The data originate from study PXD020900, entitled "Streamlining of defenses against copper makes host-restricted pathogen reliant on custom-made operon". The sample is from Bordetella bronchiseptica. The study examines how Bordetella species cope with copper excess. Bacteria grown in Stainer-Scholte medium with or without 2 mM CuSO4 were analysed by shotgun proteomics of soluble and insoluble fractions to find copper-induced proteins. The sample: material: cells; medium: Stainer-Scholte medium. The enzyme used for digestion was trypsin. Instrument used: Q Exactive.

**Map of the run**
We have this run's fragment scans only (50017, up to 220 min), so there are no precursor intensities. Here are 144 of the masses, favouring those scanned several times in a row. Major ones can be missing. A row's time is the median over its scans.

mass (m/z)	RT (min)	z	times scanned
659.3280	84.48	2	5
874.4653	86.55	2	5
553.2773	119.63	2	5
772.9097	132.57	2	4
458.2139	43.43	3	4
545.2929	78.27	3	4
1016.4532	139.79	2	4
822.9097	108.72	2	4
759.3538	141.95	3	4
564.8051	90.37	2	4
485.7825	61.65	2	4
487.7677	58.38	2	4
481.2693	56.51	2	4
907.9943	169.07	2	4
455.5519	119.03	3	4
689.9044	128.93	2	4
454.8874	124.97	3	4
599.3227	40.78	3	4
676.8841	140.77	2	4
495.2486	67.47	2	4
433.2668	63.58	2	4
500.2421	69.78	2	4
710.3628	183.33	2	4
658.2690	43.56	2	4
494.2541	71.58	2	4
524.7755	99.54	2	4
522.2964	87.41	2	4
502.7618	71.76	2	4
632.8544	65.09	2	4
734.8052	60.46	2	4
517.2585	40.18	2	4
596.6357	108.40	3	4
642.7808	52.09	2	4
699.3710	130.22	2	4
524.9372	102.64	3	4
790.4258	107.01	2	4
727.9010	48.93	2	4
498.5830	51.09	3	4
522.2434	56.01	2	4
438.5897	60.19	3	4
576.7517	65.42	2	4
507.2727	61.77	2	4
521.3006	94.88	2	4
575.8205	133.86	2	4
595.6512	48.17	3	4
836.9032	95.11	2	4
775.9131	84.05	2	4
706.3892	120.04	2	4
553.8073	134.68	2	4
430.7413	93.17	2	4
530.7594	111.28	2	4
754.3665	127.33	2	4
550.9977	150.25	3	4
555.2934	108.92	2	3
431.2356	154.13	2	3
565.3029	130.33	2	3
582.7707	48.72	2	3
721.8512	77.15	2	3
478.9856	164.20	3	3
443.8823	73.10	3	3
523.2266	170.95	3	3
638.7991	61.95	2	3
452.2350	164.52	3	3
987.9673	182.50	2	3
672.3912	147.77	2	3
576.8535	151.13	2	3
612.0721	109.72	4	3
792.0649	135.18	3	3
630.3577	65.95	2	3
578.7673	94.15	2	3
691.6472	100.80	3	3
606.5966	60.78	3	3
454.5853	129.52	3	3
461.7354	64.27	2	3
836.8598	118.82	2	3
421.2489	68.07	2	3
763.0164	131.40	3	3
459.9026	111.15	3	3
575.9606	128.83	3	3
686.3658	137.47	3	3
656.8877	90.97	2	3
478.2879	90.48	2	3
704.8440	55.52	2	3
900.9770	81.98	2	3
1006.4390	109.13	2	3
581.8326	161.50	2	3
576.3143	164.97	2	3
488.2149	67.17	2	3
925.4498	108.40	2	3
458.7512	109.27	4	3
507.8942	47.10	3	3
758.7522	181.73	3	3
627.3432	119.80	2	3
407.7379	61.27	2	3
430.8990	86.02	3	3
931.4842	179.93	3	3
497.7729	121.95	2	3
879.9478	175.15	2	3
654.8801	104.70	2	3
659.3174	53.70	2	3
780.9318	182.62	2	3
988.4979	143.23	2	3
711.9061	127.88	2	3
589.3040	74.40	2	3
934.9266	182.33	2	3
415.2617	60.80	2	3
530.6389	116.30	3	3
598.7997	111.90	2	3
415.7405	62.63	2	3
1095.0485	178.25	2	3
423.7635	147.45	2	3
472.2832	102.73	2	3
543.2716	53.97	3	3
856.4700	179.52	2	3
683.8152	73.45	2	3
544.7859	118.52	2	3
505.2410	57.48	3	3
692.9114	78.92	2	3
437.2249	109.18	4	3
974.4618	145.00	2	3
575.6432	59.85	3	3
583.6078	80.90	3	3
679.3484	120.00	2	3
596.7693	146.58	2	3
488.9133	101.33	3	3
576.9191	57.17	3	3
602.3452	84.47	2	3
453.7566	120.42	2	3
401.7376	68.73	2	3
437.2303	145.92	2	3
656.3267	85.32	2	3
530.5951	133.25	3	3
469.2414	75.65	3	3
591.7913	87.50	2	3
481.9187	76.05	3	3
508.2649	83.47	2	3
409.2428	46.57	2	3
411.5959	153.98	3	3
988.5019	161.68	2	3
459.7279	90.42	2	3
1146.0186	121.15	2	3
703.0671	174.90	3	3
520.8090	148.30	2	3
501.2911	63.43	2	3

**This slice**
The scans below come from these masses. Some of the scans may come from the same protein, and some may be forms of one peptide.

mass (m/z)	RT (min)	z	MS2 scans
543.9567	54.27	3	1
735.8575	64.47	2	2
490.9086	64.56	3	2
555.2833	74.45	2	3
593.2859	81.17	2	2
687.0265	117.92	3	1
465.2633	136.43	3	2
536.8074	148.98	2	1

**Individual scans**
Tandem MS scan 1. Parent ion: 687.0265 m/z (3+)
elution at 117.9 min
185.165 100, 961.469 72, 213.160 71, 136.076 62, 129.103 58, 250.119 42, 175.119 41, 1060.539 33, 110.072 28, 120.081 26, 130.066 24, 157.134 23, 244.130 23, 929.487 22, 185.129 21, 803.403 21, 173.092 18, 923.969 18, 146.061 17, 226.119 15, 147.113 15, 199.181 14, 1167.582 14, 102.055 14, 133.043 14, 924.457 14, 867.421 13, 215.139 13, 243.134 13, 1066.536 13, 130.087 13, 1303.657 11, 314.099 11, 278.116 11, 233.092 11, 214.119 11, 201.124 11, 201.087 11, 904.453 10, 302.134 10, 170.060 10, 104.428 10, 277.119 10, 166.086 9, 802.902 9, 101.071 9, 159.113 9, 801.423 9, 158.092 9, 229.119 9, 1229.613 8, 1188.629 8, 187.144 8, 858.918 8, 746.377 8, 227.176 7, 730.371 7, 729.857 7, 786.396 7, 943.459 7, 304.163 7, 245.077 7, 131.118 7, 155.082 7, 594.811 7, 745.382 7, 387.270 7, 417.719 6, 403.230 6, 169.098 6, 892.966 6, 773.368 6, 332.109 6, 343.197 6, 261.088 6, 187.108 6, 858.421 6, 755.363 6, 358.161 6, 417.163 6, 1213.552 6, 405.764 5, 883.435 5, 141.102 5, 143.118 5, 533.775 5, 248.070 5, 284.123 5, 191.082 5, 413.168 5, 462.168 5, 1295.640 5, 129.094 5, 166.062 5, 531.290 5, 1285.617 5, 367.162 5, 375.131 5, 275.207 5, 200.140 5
Best candidate: VLIEDSVDKVGTGSQQVER [confident, 99%]
Protein: Methyl-accepting chemotaxis protein (tar, A0A0H3LMJ3)
Ion assignments: 185.165 is a2, 961.469 is y9, 213.160 is b2, 175.119 is y1, 1060.539 is y10, 803.403 is y7, 923.969 is y17^2, 102.055 is immonium E, 867.421 is y16^2, 1303.657 is y12, 314.099 is int(EDS-H2O), 904.453 is y8, 302.134 is int(DSV), 802.902 is y15^2, 101.071 is immonium Q, 158.092 is y1-NH3, 1188.629 is y11, 858.918 is y16-H2O^2 isotope, 746.377 is y6, 943.459 is y9-H2O, 304.163 is y2, 745.382 is y14^2, 403.230 is y3, 332.109 is int(EDS), 343.197 is int(VDK), 858.421 is y16-H2O^2, 358.161 is int(IED), 417.163 is int(DSVD), 284.123 is int(DSV-H2O), 531.290 is y4
Further peaks fit a co-eluting peptide: NYGGVIYQTHGAANNDVLR, 3+, precursor 688.01. Ions: 278.116 is b2, 387.270 is y3, 801.423 is y7, 929.487 is y9, 1066.536 is y10, 1167.582 is y11, 1295.640 is y12

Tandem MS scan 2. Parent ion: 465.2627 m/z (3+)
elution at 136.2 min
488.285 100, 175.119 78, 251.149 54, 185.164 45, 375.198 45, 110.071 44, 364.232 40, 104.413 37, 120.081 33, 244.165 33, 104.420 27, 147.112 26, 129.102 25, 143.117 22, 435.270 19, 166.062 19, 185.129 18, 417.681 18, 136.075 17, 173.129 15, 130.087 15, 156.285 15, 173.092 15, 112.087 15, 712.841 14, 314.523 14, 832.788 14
Best candidate: IHLAVGDTVLAER [confident, 99%]
Protein: Dihydroxy-acid dehydratase 1 (ilvD1, Q7WQA2)
Ion assignments: 488.285 is y4, 175.119 is y1, 251.149 is b2, 375.198 is y3, 110.071 is immonium H, 364.232 is b3, 435.270 is b4, 185.129 is int(LA), 112.087 is immonium R-NH3

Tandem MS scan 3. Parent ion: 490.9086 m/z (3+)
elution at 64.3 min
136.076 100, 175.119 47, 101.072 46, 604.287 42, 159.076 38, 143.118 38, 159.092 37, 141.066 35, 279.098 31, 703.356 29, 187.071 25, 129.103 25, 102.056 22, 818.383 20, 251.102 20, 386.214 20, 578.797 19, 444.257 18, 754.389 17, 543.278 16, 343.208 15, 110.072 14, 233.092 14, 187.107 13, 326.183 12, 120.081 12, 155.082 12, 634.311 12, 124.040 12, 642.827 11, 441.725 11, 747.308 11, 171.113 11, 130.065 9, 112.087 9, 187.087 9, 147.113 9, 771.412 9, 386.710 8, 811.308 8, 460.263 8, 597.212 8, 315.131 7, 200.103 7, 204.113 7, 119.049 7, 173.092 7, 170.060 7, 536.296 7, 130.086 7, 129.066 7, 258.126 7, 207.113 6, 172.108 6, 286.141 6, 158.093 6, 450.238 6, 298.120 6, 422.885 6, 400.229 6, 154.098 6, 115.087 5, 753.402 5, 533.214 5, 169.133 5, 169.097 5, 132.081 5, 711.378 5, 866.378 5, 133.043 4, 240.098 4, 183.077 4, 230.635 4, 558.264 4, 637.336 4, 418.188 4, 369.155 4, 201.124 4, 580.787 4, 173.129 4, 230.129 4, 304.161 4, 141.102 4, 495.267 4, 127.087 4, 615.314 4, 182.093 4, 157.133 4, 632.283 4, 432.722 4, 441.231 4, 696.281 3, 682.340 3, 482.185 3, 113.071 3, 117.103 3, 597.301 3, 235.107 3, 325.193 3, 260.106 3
Best candidate: GEQAWQPVDRER [confident, 99%]
Protein: Dihydroxy-acid dehydratase 1 (ilvD1, Q7WQA2)
Ion assignments: 175.119 is y1, 101.072 is immonium Q, 159.076 is a2, 159.092 is immonium W, 187.071 is b2, 102.056 is immonium E, 578.797 is y9^2, 754.389 is y6-NH3, 543.278 is y8^2, 634.311 is y10-NH3^2, 642.827 is y10^2, 441.725 is y7-NH3^2, 112.087 is immonium R-NH3, 771.412 is y6, 460.263 is y3, 315.131 is b3, 158.093 is y1-NH3, 450.238 is y7^2, 753.402 is y6-H2O, 230.635 is y3^2, 558.264 is y4-NH3, 304.161 is y2, 441.231 is y7-H2O^2, 597.301 is int(PVDRE)
Further peaks fit a co-eluting peptide: GLDVDM[Oxidation]C[Carbamidomethyl]R, 2+, precursor 491.21. Ions: 171.113 is b2, 286.141 is b3, 482.185 is y3, 597.212 is y4, 696.281 is y5, 811.308 is y6

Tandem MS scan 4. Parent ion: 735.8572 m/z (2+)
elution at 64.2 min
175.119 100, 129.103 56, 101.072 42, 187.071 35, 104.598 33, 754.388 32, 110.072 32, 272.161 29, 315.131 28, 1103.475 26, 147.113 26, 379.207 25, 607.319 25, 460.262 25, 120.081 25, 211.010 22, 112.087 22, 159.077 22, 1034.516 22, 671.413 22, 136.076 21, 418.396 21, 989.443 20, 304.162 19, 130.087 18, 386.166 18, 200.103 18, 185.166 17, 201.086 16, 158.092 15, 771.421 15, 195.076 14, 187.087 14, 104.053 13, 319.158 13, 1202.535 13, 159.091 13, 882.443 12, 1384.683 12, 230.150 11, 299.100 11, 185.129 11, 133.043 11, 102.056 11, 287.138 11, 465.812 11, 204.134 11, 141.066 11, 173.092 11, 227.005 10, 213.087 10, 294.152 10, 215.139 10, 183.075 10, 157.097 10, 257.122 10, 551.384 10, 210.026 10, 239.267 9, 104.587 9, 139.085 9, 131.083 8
Same neutral mass as scan 3, at another charge and at about the same time. The peaks in common include scan 3's b2, b3, y1, y2, y3 and y6.
Best candidate: GEQAWQPVDRER [confident, 99%]
Protein: Dihydroxy-acid dehydratase 1 (ilvD1, Q7WQA2)
Ion assignments: 175.119 is y1, 101.072 is immonium Q, 187.071 is b2, 754.388 is y6-NH3, 315.131 is b3, 460.262 is y3, 112.087 is immonium R-NH3, 159.077 is a2, 304.162 is y2, 386.166 is b4, 158.092 is y1-NH3, 771.421 is y6, 159.091 is immonium W, 882.443 is y7-NH3, 102.056 is immonium E, 287.138 is a3

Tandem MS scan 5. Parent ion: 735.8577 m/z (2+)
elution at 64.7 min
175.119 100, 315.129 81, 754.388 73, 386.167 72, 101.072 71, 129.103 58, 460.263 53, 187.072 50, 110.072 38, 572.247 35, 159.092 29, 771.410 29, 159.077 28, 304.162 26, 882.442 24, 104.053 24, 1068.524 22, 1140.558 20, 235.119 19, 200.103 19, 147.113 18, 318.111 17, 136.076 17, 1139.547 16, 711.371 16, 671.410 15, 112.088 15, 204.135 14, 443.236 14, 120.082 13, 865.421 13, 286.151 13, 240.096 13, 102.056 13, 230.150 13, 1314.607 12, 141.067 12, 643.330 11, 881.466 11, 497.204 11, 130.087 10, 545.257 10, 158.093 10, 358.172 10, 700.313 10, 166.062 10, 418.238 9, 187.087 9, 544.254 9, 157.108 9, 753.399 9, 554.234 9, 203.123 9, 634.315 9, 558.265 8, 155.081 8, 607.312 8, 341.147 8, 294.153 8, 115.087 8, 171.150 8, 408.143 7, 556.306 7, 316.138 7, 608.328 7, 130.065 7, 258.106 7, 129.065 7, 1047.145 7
Same precursor as scan 4. Recurring here: scan 4's b2, b3, b4, y1, y2, y3 and y6.
Best candidate: GEQAWQPVDRER [confident, 99%]
Protein: Dihydroxy-acid dehydratase 1 (ilvD1, Q7WQA2)
Ion assignments: 175.119 is y1, 315.129 is b3, 754.388 is y6-NH3, 386.167 is b4, 101.072 is immonium Q, 460.263 is y3, 187.072 is b2, 572.247 is b5, 159.092 is immonium W, 771.410 is y6, 159.077 is a2, 304.162 is y2, 882.442 is y7-NH3, 1068.524 is y8-NH3, 200.103 is int(QA), 112.088 is immonium R-NH3, 443.236 is y3-NH3, 286.151 is y2-H2O, 240.096 is int(EQ-H2O), 102.056 is immonium E, 881.466 is y7-H2O, 158.093 is y1-NH3, 358.172 is a4, 544.254 is a5, 157.108 is y1-H2O, 753.399 is y6-H2O, 554.234 is b5-H2O, 634.315 is y10-NH3^2, 558.265 is y4-NH3, 258.106 is int(EQ)

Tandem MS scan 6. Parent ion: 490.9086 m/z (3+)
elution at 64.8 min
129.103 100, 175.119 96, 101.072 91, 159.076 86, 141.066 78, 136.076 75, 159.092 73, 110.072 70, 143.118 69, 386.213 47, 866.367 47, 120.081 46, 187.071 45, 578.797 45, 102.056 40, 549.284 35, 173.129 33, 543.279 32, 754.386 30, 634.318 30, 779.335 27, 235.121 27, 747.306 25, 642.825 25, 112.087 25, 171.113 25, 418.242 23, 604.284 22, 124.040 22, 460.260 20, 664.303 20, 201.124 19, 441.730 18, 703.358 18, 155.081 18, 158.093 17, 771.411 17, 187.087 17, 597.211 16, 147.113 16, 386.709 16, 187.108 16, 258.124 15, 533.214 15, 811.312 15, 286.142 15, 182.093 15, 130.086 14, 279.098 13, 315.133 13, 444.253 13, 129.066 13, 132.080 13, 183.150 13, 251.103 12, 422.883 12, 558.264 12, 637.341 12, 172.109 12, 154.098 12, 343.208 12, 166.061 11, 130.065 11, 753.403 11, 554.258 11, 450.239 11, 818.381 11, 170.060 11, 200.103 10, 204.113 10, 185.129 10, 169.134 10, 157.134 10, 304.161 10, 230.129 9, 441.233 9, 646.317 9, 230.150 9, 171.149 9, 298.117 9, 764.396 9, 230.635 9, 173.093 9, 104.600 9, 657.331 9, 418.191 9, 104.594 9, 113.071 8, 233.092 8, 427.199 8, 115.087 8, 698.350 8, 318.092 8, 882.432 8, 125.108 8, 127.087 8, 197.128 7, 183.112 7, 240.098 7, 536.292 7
Same precursor as scan 3. Shared peaks include that scan's y2, y3, y3^2, y6, y7^2, y8^2, y9^2 and y10^2.
Best candidate: GEQAWQPVDRER [confident, 99%]
Protein: Dihydroxy-acid dehydratase 1 (ilvD1, Q7WQA2)
Ion assignments: 175.119 is y1, 101.072 is immonium Q, 159.076 is a2, 159.092 is immonium W, 386.213 is y6^2, 187.071 is b2, 578.797 is y9^2, 102.056 is immonium E, 543.279 is y8^2, 754.386 is y6-NH3, 634.318 is y10-NH3^2, 642.825 is y10^2, 112.087 is immonium R-NH3, 460.260 is y3, 441.730 is y7-NH3^2, 158.093 is y1-NH3, 771.411 is y6, 315.133 is b3, 558.264 is y4-NH3, 753.403 is y6-H2O, 450.239 is y7^2, 304.161 is y2, 441.233 is y7-H2O^2, 230.635 is y3^2, 657.331 is y5-NH3

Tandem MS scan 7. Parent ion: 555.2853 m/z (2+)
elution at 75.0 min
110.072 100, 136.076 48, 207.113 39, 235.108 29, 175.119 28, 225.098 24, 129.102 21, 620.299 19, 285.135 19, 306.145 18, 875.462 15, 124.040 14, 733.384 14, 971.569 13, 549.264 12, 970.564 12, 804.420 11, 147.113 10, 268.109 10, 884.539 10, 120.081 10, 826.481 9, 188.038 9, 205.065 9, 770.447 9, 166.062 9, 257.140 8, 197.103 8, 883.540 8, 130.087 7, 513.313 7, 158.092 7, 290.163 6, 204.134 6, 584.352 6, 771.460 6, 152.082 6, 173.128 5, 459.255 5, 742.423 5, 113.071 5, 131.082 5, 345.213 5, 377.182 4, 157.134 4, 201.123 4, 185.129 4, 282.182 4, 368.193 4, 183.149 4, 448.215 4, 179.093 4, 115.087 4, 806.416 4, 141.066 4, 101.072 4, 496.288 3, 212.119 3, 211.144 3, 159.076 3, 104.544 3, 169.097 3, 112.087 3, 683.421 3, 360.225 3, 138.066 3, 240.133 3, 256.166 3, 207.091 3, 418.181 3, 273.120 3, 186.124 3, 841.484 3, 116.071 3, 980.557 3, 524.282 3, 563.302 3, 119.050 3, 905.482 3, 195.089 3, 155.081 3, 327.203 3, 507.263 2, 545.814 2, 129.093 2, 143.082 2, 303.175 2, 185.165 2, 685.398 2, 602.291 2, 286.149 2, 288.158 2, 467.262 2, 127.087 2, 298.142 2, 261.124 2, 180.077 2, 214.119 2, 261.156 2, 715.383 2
Best candidate: AYAALATSADR [confident, 99%]
Protein: Dihydroxy-acid dehydratase 1 (ilvD1, Q7WQA2)
Ion assignments: 136.076 is immonium Y, 207.113 is a2, 235.108 is b2, 175.119 is y1, 620.299 is y6, 306.145 is b3, 875.462 is y9, 733.384 is y7, 549.264 is y5, 804.420 is y8, 158.092 is y1-NH3, 377.182 is b4, 448.215 is y4, 112.087 is immonium R-NH3, 256.166 is int(AAL), 273.120 is y2-NH3, 327.203 is int(AALA), 602.291 is y6-H2O
Further peaks fit a co-eluting peptide: HSLSVAPIAGR, 2+, precursor 554.32. Ions: 225.098 is b2, 303.175 is y3, 513.313 is y5, 524.282 is b5, 584.352 is y6, 683.421 is y7, 770.447 is y8, 883.540 is y9, 970.564 is y10

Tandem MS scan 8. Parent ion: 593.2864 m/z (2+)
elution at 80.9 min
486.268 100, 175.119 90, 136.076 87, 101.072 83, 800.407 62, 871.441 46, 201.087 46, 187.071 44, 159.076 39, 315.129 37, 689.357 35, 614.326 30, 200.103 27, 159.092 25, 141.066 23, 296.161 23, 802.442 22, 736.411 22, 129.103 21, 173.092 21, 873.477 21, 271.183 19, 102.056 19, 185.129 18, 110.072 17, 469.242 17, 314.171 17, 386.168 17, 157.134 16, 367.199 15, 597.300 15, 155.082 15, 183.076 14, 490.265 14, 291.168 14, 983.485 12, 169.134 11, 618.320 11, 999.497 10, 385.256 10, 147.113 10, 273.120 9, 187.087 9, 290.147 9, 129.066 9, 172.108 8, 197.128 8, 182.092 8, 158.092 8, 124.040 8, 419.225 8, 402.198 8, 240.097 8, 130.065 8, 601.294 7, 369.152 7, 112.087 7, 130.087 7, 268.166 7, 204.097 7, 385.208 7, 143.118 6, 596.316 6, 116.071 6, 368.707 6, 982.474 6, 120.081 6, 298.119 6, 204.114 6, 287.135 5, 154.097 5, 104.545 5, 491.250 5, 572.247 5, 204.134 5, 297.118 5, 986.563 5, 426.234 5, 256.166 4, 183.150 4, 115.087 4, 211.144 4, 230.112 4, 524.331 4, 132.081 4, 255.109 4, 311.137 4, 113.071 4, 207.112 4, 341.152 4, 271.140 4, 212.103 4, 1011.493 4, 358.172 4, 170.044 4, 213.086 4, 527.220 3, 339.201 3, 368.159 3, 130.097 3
Relative to scan 4, the neutral mass is about 285.14 Da lighter. Recurring here: that scan's b2, b3, b4 and y1. Shifted by that mass: scan 4's y6 to 486.268 (y4 here).
Best candidate: GEQAWQPVDR [confident, 99%]
Protein: Dihydroxy-acid dehydratase 1 (ilvD1, Q7WQA2)
Ion assignments: 486.268 is y4, 175.119 is y1, 101.072 is immonium Q, 800.407 is y6, 871.441 is y7, 187.071 is b2, 159.076 is a2, 315.129 is b3, 614.326 is y5, 159.092 is immonium W, 102.056 is immonium E, 469.242 is y4-NH3, 386.168 is b4, 597.300 is y5-NH3, 999.497 is y8, 273.120 is y2-NH3, 290.147 is y2, 158.092 is y1-NH3, 112.087 is immonium R-NH3, 596.316 is y5-H2O, 982.474 is y8-NH3, 287.135 is a3, 491.250 is y8-H2O^2, 572.247 is b5, 297.118 is b3-H2O, 358.172 is a4, 368.159 is b4-H2O
Further peaks fit a co-eluting peptide: EALALAQAQSGK, 2+, precursor 593.83. Ions: 147.113 is y1, 201.087 is b2, 204.134 is y2, 291.168 is y3, 314.171 is b3, 385.208 is b4, 419.225 is y4, 490.265 is y5, 618.320 is y6, 689.357 is y7, 802.442 is y8, 873.477 is y9, 986.563 is y10

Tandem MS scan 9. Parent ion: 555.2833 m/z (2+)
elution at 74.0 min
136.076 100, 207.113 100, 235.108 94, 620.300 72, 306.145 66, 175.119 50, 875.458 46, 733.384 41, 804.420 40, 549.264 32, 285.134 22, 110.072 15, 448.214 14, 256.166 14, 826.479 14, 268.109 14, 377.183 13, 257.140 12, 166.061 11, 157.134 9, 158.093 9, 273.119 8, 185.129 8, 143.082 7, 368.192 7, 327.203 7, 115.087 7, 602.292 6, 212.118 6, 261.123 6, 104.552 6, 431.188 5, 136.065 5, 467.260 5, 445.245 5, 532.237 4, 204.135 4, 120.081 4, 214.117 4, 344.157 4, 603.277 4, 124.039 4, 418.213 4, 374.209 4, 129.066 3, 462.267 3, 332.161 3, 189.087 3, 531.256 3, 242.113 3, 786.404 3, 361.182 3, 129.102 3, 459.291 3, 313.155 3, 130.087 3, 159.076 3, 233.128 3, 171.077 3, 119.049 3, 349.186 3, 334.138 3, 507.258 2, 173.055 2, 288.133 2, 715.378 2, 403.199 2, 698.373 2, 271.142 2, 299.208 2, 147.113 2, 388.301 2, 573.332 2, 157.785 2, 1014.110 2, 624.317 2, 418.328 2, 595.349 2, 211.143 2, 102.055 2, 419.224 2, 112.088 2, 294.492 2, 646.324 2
Same precursor as scan 7. Recurring here: scan 7's b4, y1, y4, y5, y6, y7, y8 and y9.
Best candidate: AYAALATSADR [confident, 99%]
Protein: Dihydroxy-acid dehydratase 1 (ilvD1, Q7WQA2)
Ion assignments: 136.076 is immonium Y, 207.113 is a2, 235.108 is b2, 620.300 is y6, 306.145 is b3, 175.119 is y1, 875.458 is y9, 733.384 is y7, 804.420 is y8, 549.264 is y5, 448.214 is y4, 256.166 is int(AAL), 377.183 is b4, 157.134 is int(AL-CO), 158.093 is y1-NH3, 273.119 is y2-NH3, 185.129 is int(AL), 143.082 is int(AA), 327.203 is int(AALA), 115.087 is int(AA-CO), 602.292 is y6-H2O, 431.188 is y4-NH3, 532.237 is y5-NH3, 344.157 is y3-NH3, 603.277 is y6-NH3, 189.087 is int(TS), 531.256 is y5-H2O, 786.404 is y8-H2O, 361.182 is y3, 159.076 is int(SA), 171.077 is int(TS-H2O), 349.186 is a4, 288.133 is b3-H2O, 715.378 is y7-H2O, 112.088 is immonium R-NH3

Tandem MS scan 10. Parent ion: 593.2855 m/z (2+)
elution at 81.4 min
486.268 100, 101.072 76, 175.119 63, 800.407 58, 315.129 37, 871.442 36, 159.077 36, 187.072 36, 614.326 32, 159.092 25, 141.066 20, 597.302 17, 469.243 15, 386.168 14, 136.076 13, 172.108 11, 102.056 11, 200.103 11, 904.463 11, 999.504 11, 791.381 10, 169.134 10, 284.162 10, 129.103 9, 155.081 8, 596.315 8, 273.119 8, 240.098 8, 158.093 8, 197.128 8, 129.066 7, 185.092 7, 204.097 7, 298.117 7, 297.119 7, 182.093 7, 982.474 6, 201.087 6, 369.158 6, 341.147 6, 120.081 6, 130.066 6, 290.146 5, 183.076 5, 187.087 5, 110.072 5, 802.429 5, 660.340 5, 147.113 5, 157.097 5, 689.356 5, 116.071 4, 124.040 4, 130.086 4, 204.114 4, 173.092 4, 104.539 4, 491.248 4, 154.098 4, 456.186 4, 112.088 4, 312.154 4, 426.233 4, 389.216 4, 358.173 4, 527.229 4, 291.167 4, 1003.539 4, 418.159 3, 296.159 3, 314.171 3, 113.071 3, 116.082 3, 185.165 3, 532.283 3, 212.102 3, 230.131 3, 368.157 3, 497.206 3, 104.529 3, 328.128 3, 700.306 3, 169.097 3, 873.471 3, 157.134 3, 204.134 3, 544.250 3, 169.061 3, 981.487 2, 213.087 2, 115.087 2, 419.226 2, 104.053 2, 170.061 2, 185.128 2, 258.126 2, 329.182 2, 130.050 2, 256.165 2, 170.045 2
Same precursor as scan 8. The peaks in common include scan 8's b4, y1, y2, y4, y5, y6, y7 and y8.
Best candidate: GEQAWQPVDR [confident, 99%]
Protein: Dihydroxy-acid dehydratase 1 (ilvD1, Q7WQA2)
Ion assignments: 486.268 is y4, 101.072 is immonium Q, 175.119 is y1, 800.407 is y6, 315.129 is b3, 871.442 is y7, 159.077 is a2, 187.072 is b2, 614.326 is y5, 159.092 is immonium W, 597.302 is y5-NH3, 469.243 is y4-NH3, 386.168 is b4, 172.108 is int(QA-CO), 102.056 is immonium E, 200.103 is int(QA), 999.504 is y8, 169.134 is int(PV-CO), 596.315 is y5-H2O, 273.119 is y2-NH3, 158.093 is y1-NH3, 197.128 is int(PV), 297.119 is b3-H2O, 982.474 is y8-NH3, 290.146 is y2, 491.248 is y8-H2O^2, 112.088 is immonium R-NH3, 312.154 is int(PVD), 389.216 is y3, 358.173 is a4, 230.131 is int(AW-CO), 368.157 is b4-H2O, 700.306 is b6, 169.061 is b2-H2O, 981.487 is y8-H2O, 258.126 is int(AW)

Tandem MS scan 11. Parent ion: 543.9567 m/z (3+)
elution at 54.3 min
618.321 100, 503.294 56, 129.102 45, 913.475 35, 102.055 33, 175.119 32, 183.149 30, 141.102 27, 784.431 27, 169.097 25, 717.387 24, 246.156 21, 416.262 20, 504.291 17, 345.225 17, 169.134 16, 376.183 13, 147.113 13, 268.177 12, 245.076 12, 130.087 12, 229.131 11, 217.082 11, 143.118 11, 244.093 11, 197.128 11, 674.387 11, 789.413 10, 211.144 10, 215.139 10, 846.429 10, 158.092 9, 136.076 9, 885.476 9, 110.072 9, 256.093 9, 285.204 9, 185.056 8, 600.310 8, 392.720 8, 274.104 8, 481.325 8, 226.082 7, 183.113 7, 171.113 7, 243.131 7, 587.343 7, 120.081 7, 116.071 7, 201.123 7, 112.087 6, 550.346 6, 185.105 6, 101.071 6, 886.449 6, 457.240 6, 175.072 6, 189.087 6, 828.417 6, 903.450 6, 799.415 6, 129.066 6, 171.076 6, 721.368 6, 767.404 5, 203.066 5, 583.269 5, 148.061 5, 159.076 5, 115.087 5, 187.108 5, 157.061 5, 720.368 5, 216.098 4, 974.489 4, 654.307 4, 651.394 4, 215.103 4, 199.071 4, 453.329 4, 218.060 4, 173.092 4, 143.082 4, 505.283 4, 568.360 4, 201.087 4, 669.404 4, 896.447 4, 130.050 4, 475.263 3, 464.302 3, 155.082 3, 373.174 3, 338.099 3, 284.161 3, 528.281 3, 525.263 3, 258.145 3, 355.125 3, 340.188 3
Best candidate: KRPVSTDEVDSAVAR [confident, 99%]
Protein: Transcriptional repressor NrdR (nrdR, Q7WFD3)
Ion assignments: 618.321 is y6, 503.294 is y5, 913.475 is b8, 102.055 is immonium E, 175.119 is y1, 784.431 is b7, 169.097 is int(VS-H2O), 717.387 is y7, 246.156 is y2, 416.262 is y4, 345.225 is y3, 169.134 is int(PV-CO), 268.177 is b2-NH3, 245.076 is int(DE), 229.131 is y2-NH3, 217.082 is int(TD), 143.118 is int(AV-CO), 197.128 is int(PV), 846.429 is y8, 158.092 is y1-NH3, 885.476 is a8, 256.093 is int(DSA-H2O), 285.204 is b2, 185.056 is int(DS-H2O), 600.310 is y6-H2O, 392.720 is b7^2, 274.104 is int(DSA), 481.325 is b4, 171.113 is int(AV), 112.087 is immonium R-NH3, 550.346 is b5-H2O, 457.240 is b8^2, 175.072 is int(DS-CO), 189.087 is int(ST), 828.417 is y8-H2O, 171.076 is int(ST-H2O), 767.404 is b7-NH3, 203.066 is int(DS), 159.076 is int(SA), 187.108 is int(VS), 651.394 is b6-H2O, 215.103 is int(VD), 199.071 is int(TD-H2O), 453.329 is a4, 568.360 is b5, 669.404 is b6, 896.447 is b8-NH3, 464.302 is b4-NH3, 373.174 is int(VDSA), 284.161 is int(PVS), 258.145 is int(SAV)

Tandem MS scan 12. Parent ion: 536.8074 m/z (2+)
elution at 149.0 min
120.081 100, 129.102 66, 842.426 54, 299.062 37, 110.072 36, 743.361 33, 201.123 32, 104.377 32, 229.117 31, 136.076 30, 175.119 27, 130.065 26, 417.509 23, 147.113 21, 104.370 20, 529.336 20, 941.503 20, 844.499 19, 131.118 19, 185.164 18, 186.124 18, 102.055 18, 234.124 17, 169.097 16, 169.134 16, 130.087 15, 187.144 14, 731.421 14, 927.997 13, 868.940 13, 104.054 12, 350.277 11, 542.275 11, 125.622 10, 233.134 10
Best candidate: VELAMPSVVK [fairly confident, 85%]
Protein: Transcriptional repressor NrdR (nrdR, Q7WFD3)
Ion assignments: 129.102 is y1-H2O, 201.123 is a2, 229.117 is b2, 147.113 is y1, 529.336 is y5, 844.499 is y8, 102.055 is immonium E, 130.087 is y1-NH3, 731.421 is y7, 104.054 is immonium M

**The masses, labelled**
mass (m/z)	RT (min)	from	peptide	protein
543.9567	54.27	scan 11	KRPVSTDEVDSAVAR	nrdR
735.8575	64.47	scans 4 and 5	GEQAWQPVDRER	ilvD1
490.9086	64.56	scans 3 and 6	GEQAWQPVDRER	ilvD1
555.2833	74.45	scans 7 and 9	AYAALATSADR	ilvD1
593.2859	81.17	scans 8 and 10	GEQAWQPVDR	ilvD1
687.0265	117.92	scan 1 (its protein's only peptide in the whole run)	VLIEDSVDKVGTGSQQVER	tar (rests on one peptide)
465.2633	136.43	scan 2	IHLAVGDTVLAER	ilvD1
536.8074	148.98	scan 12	VELAMPSVVK	nrdR

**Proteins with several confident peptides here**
- Scans 2, 3, 4, 5, 6, 7, 8, 9 and 10: 4 peptides of Dihydroxy-acid dehydratase 1 (ilvD1, Q7WQA2). These scans cover residues 559-571, 579-590 and 598-608 of its 619 residues.
- Scans 11 and 12: 2 peptides of Transcriptional repressor NrdR (nrdR, Q7WFD3). These scans cover residues 44-53 and 76-90 of its 160 residues.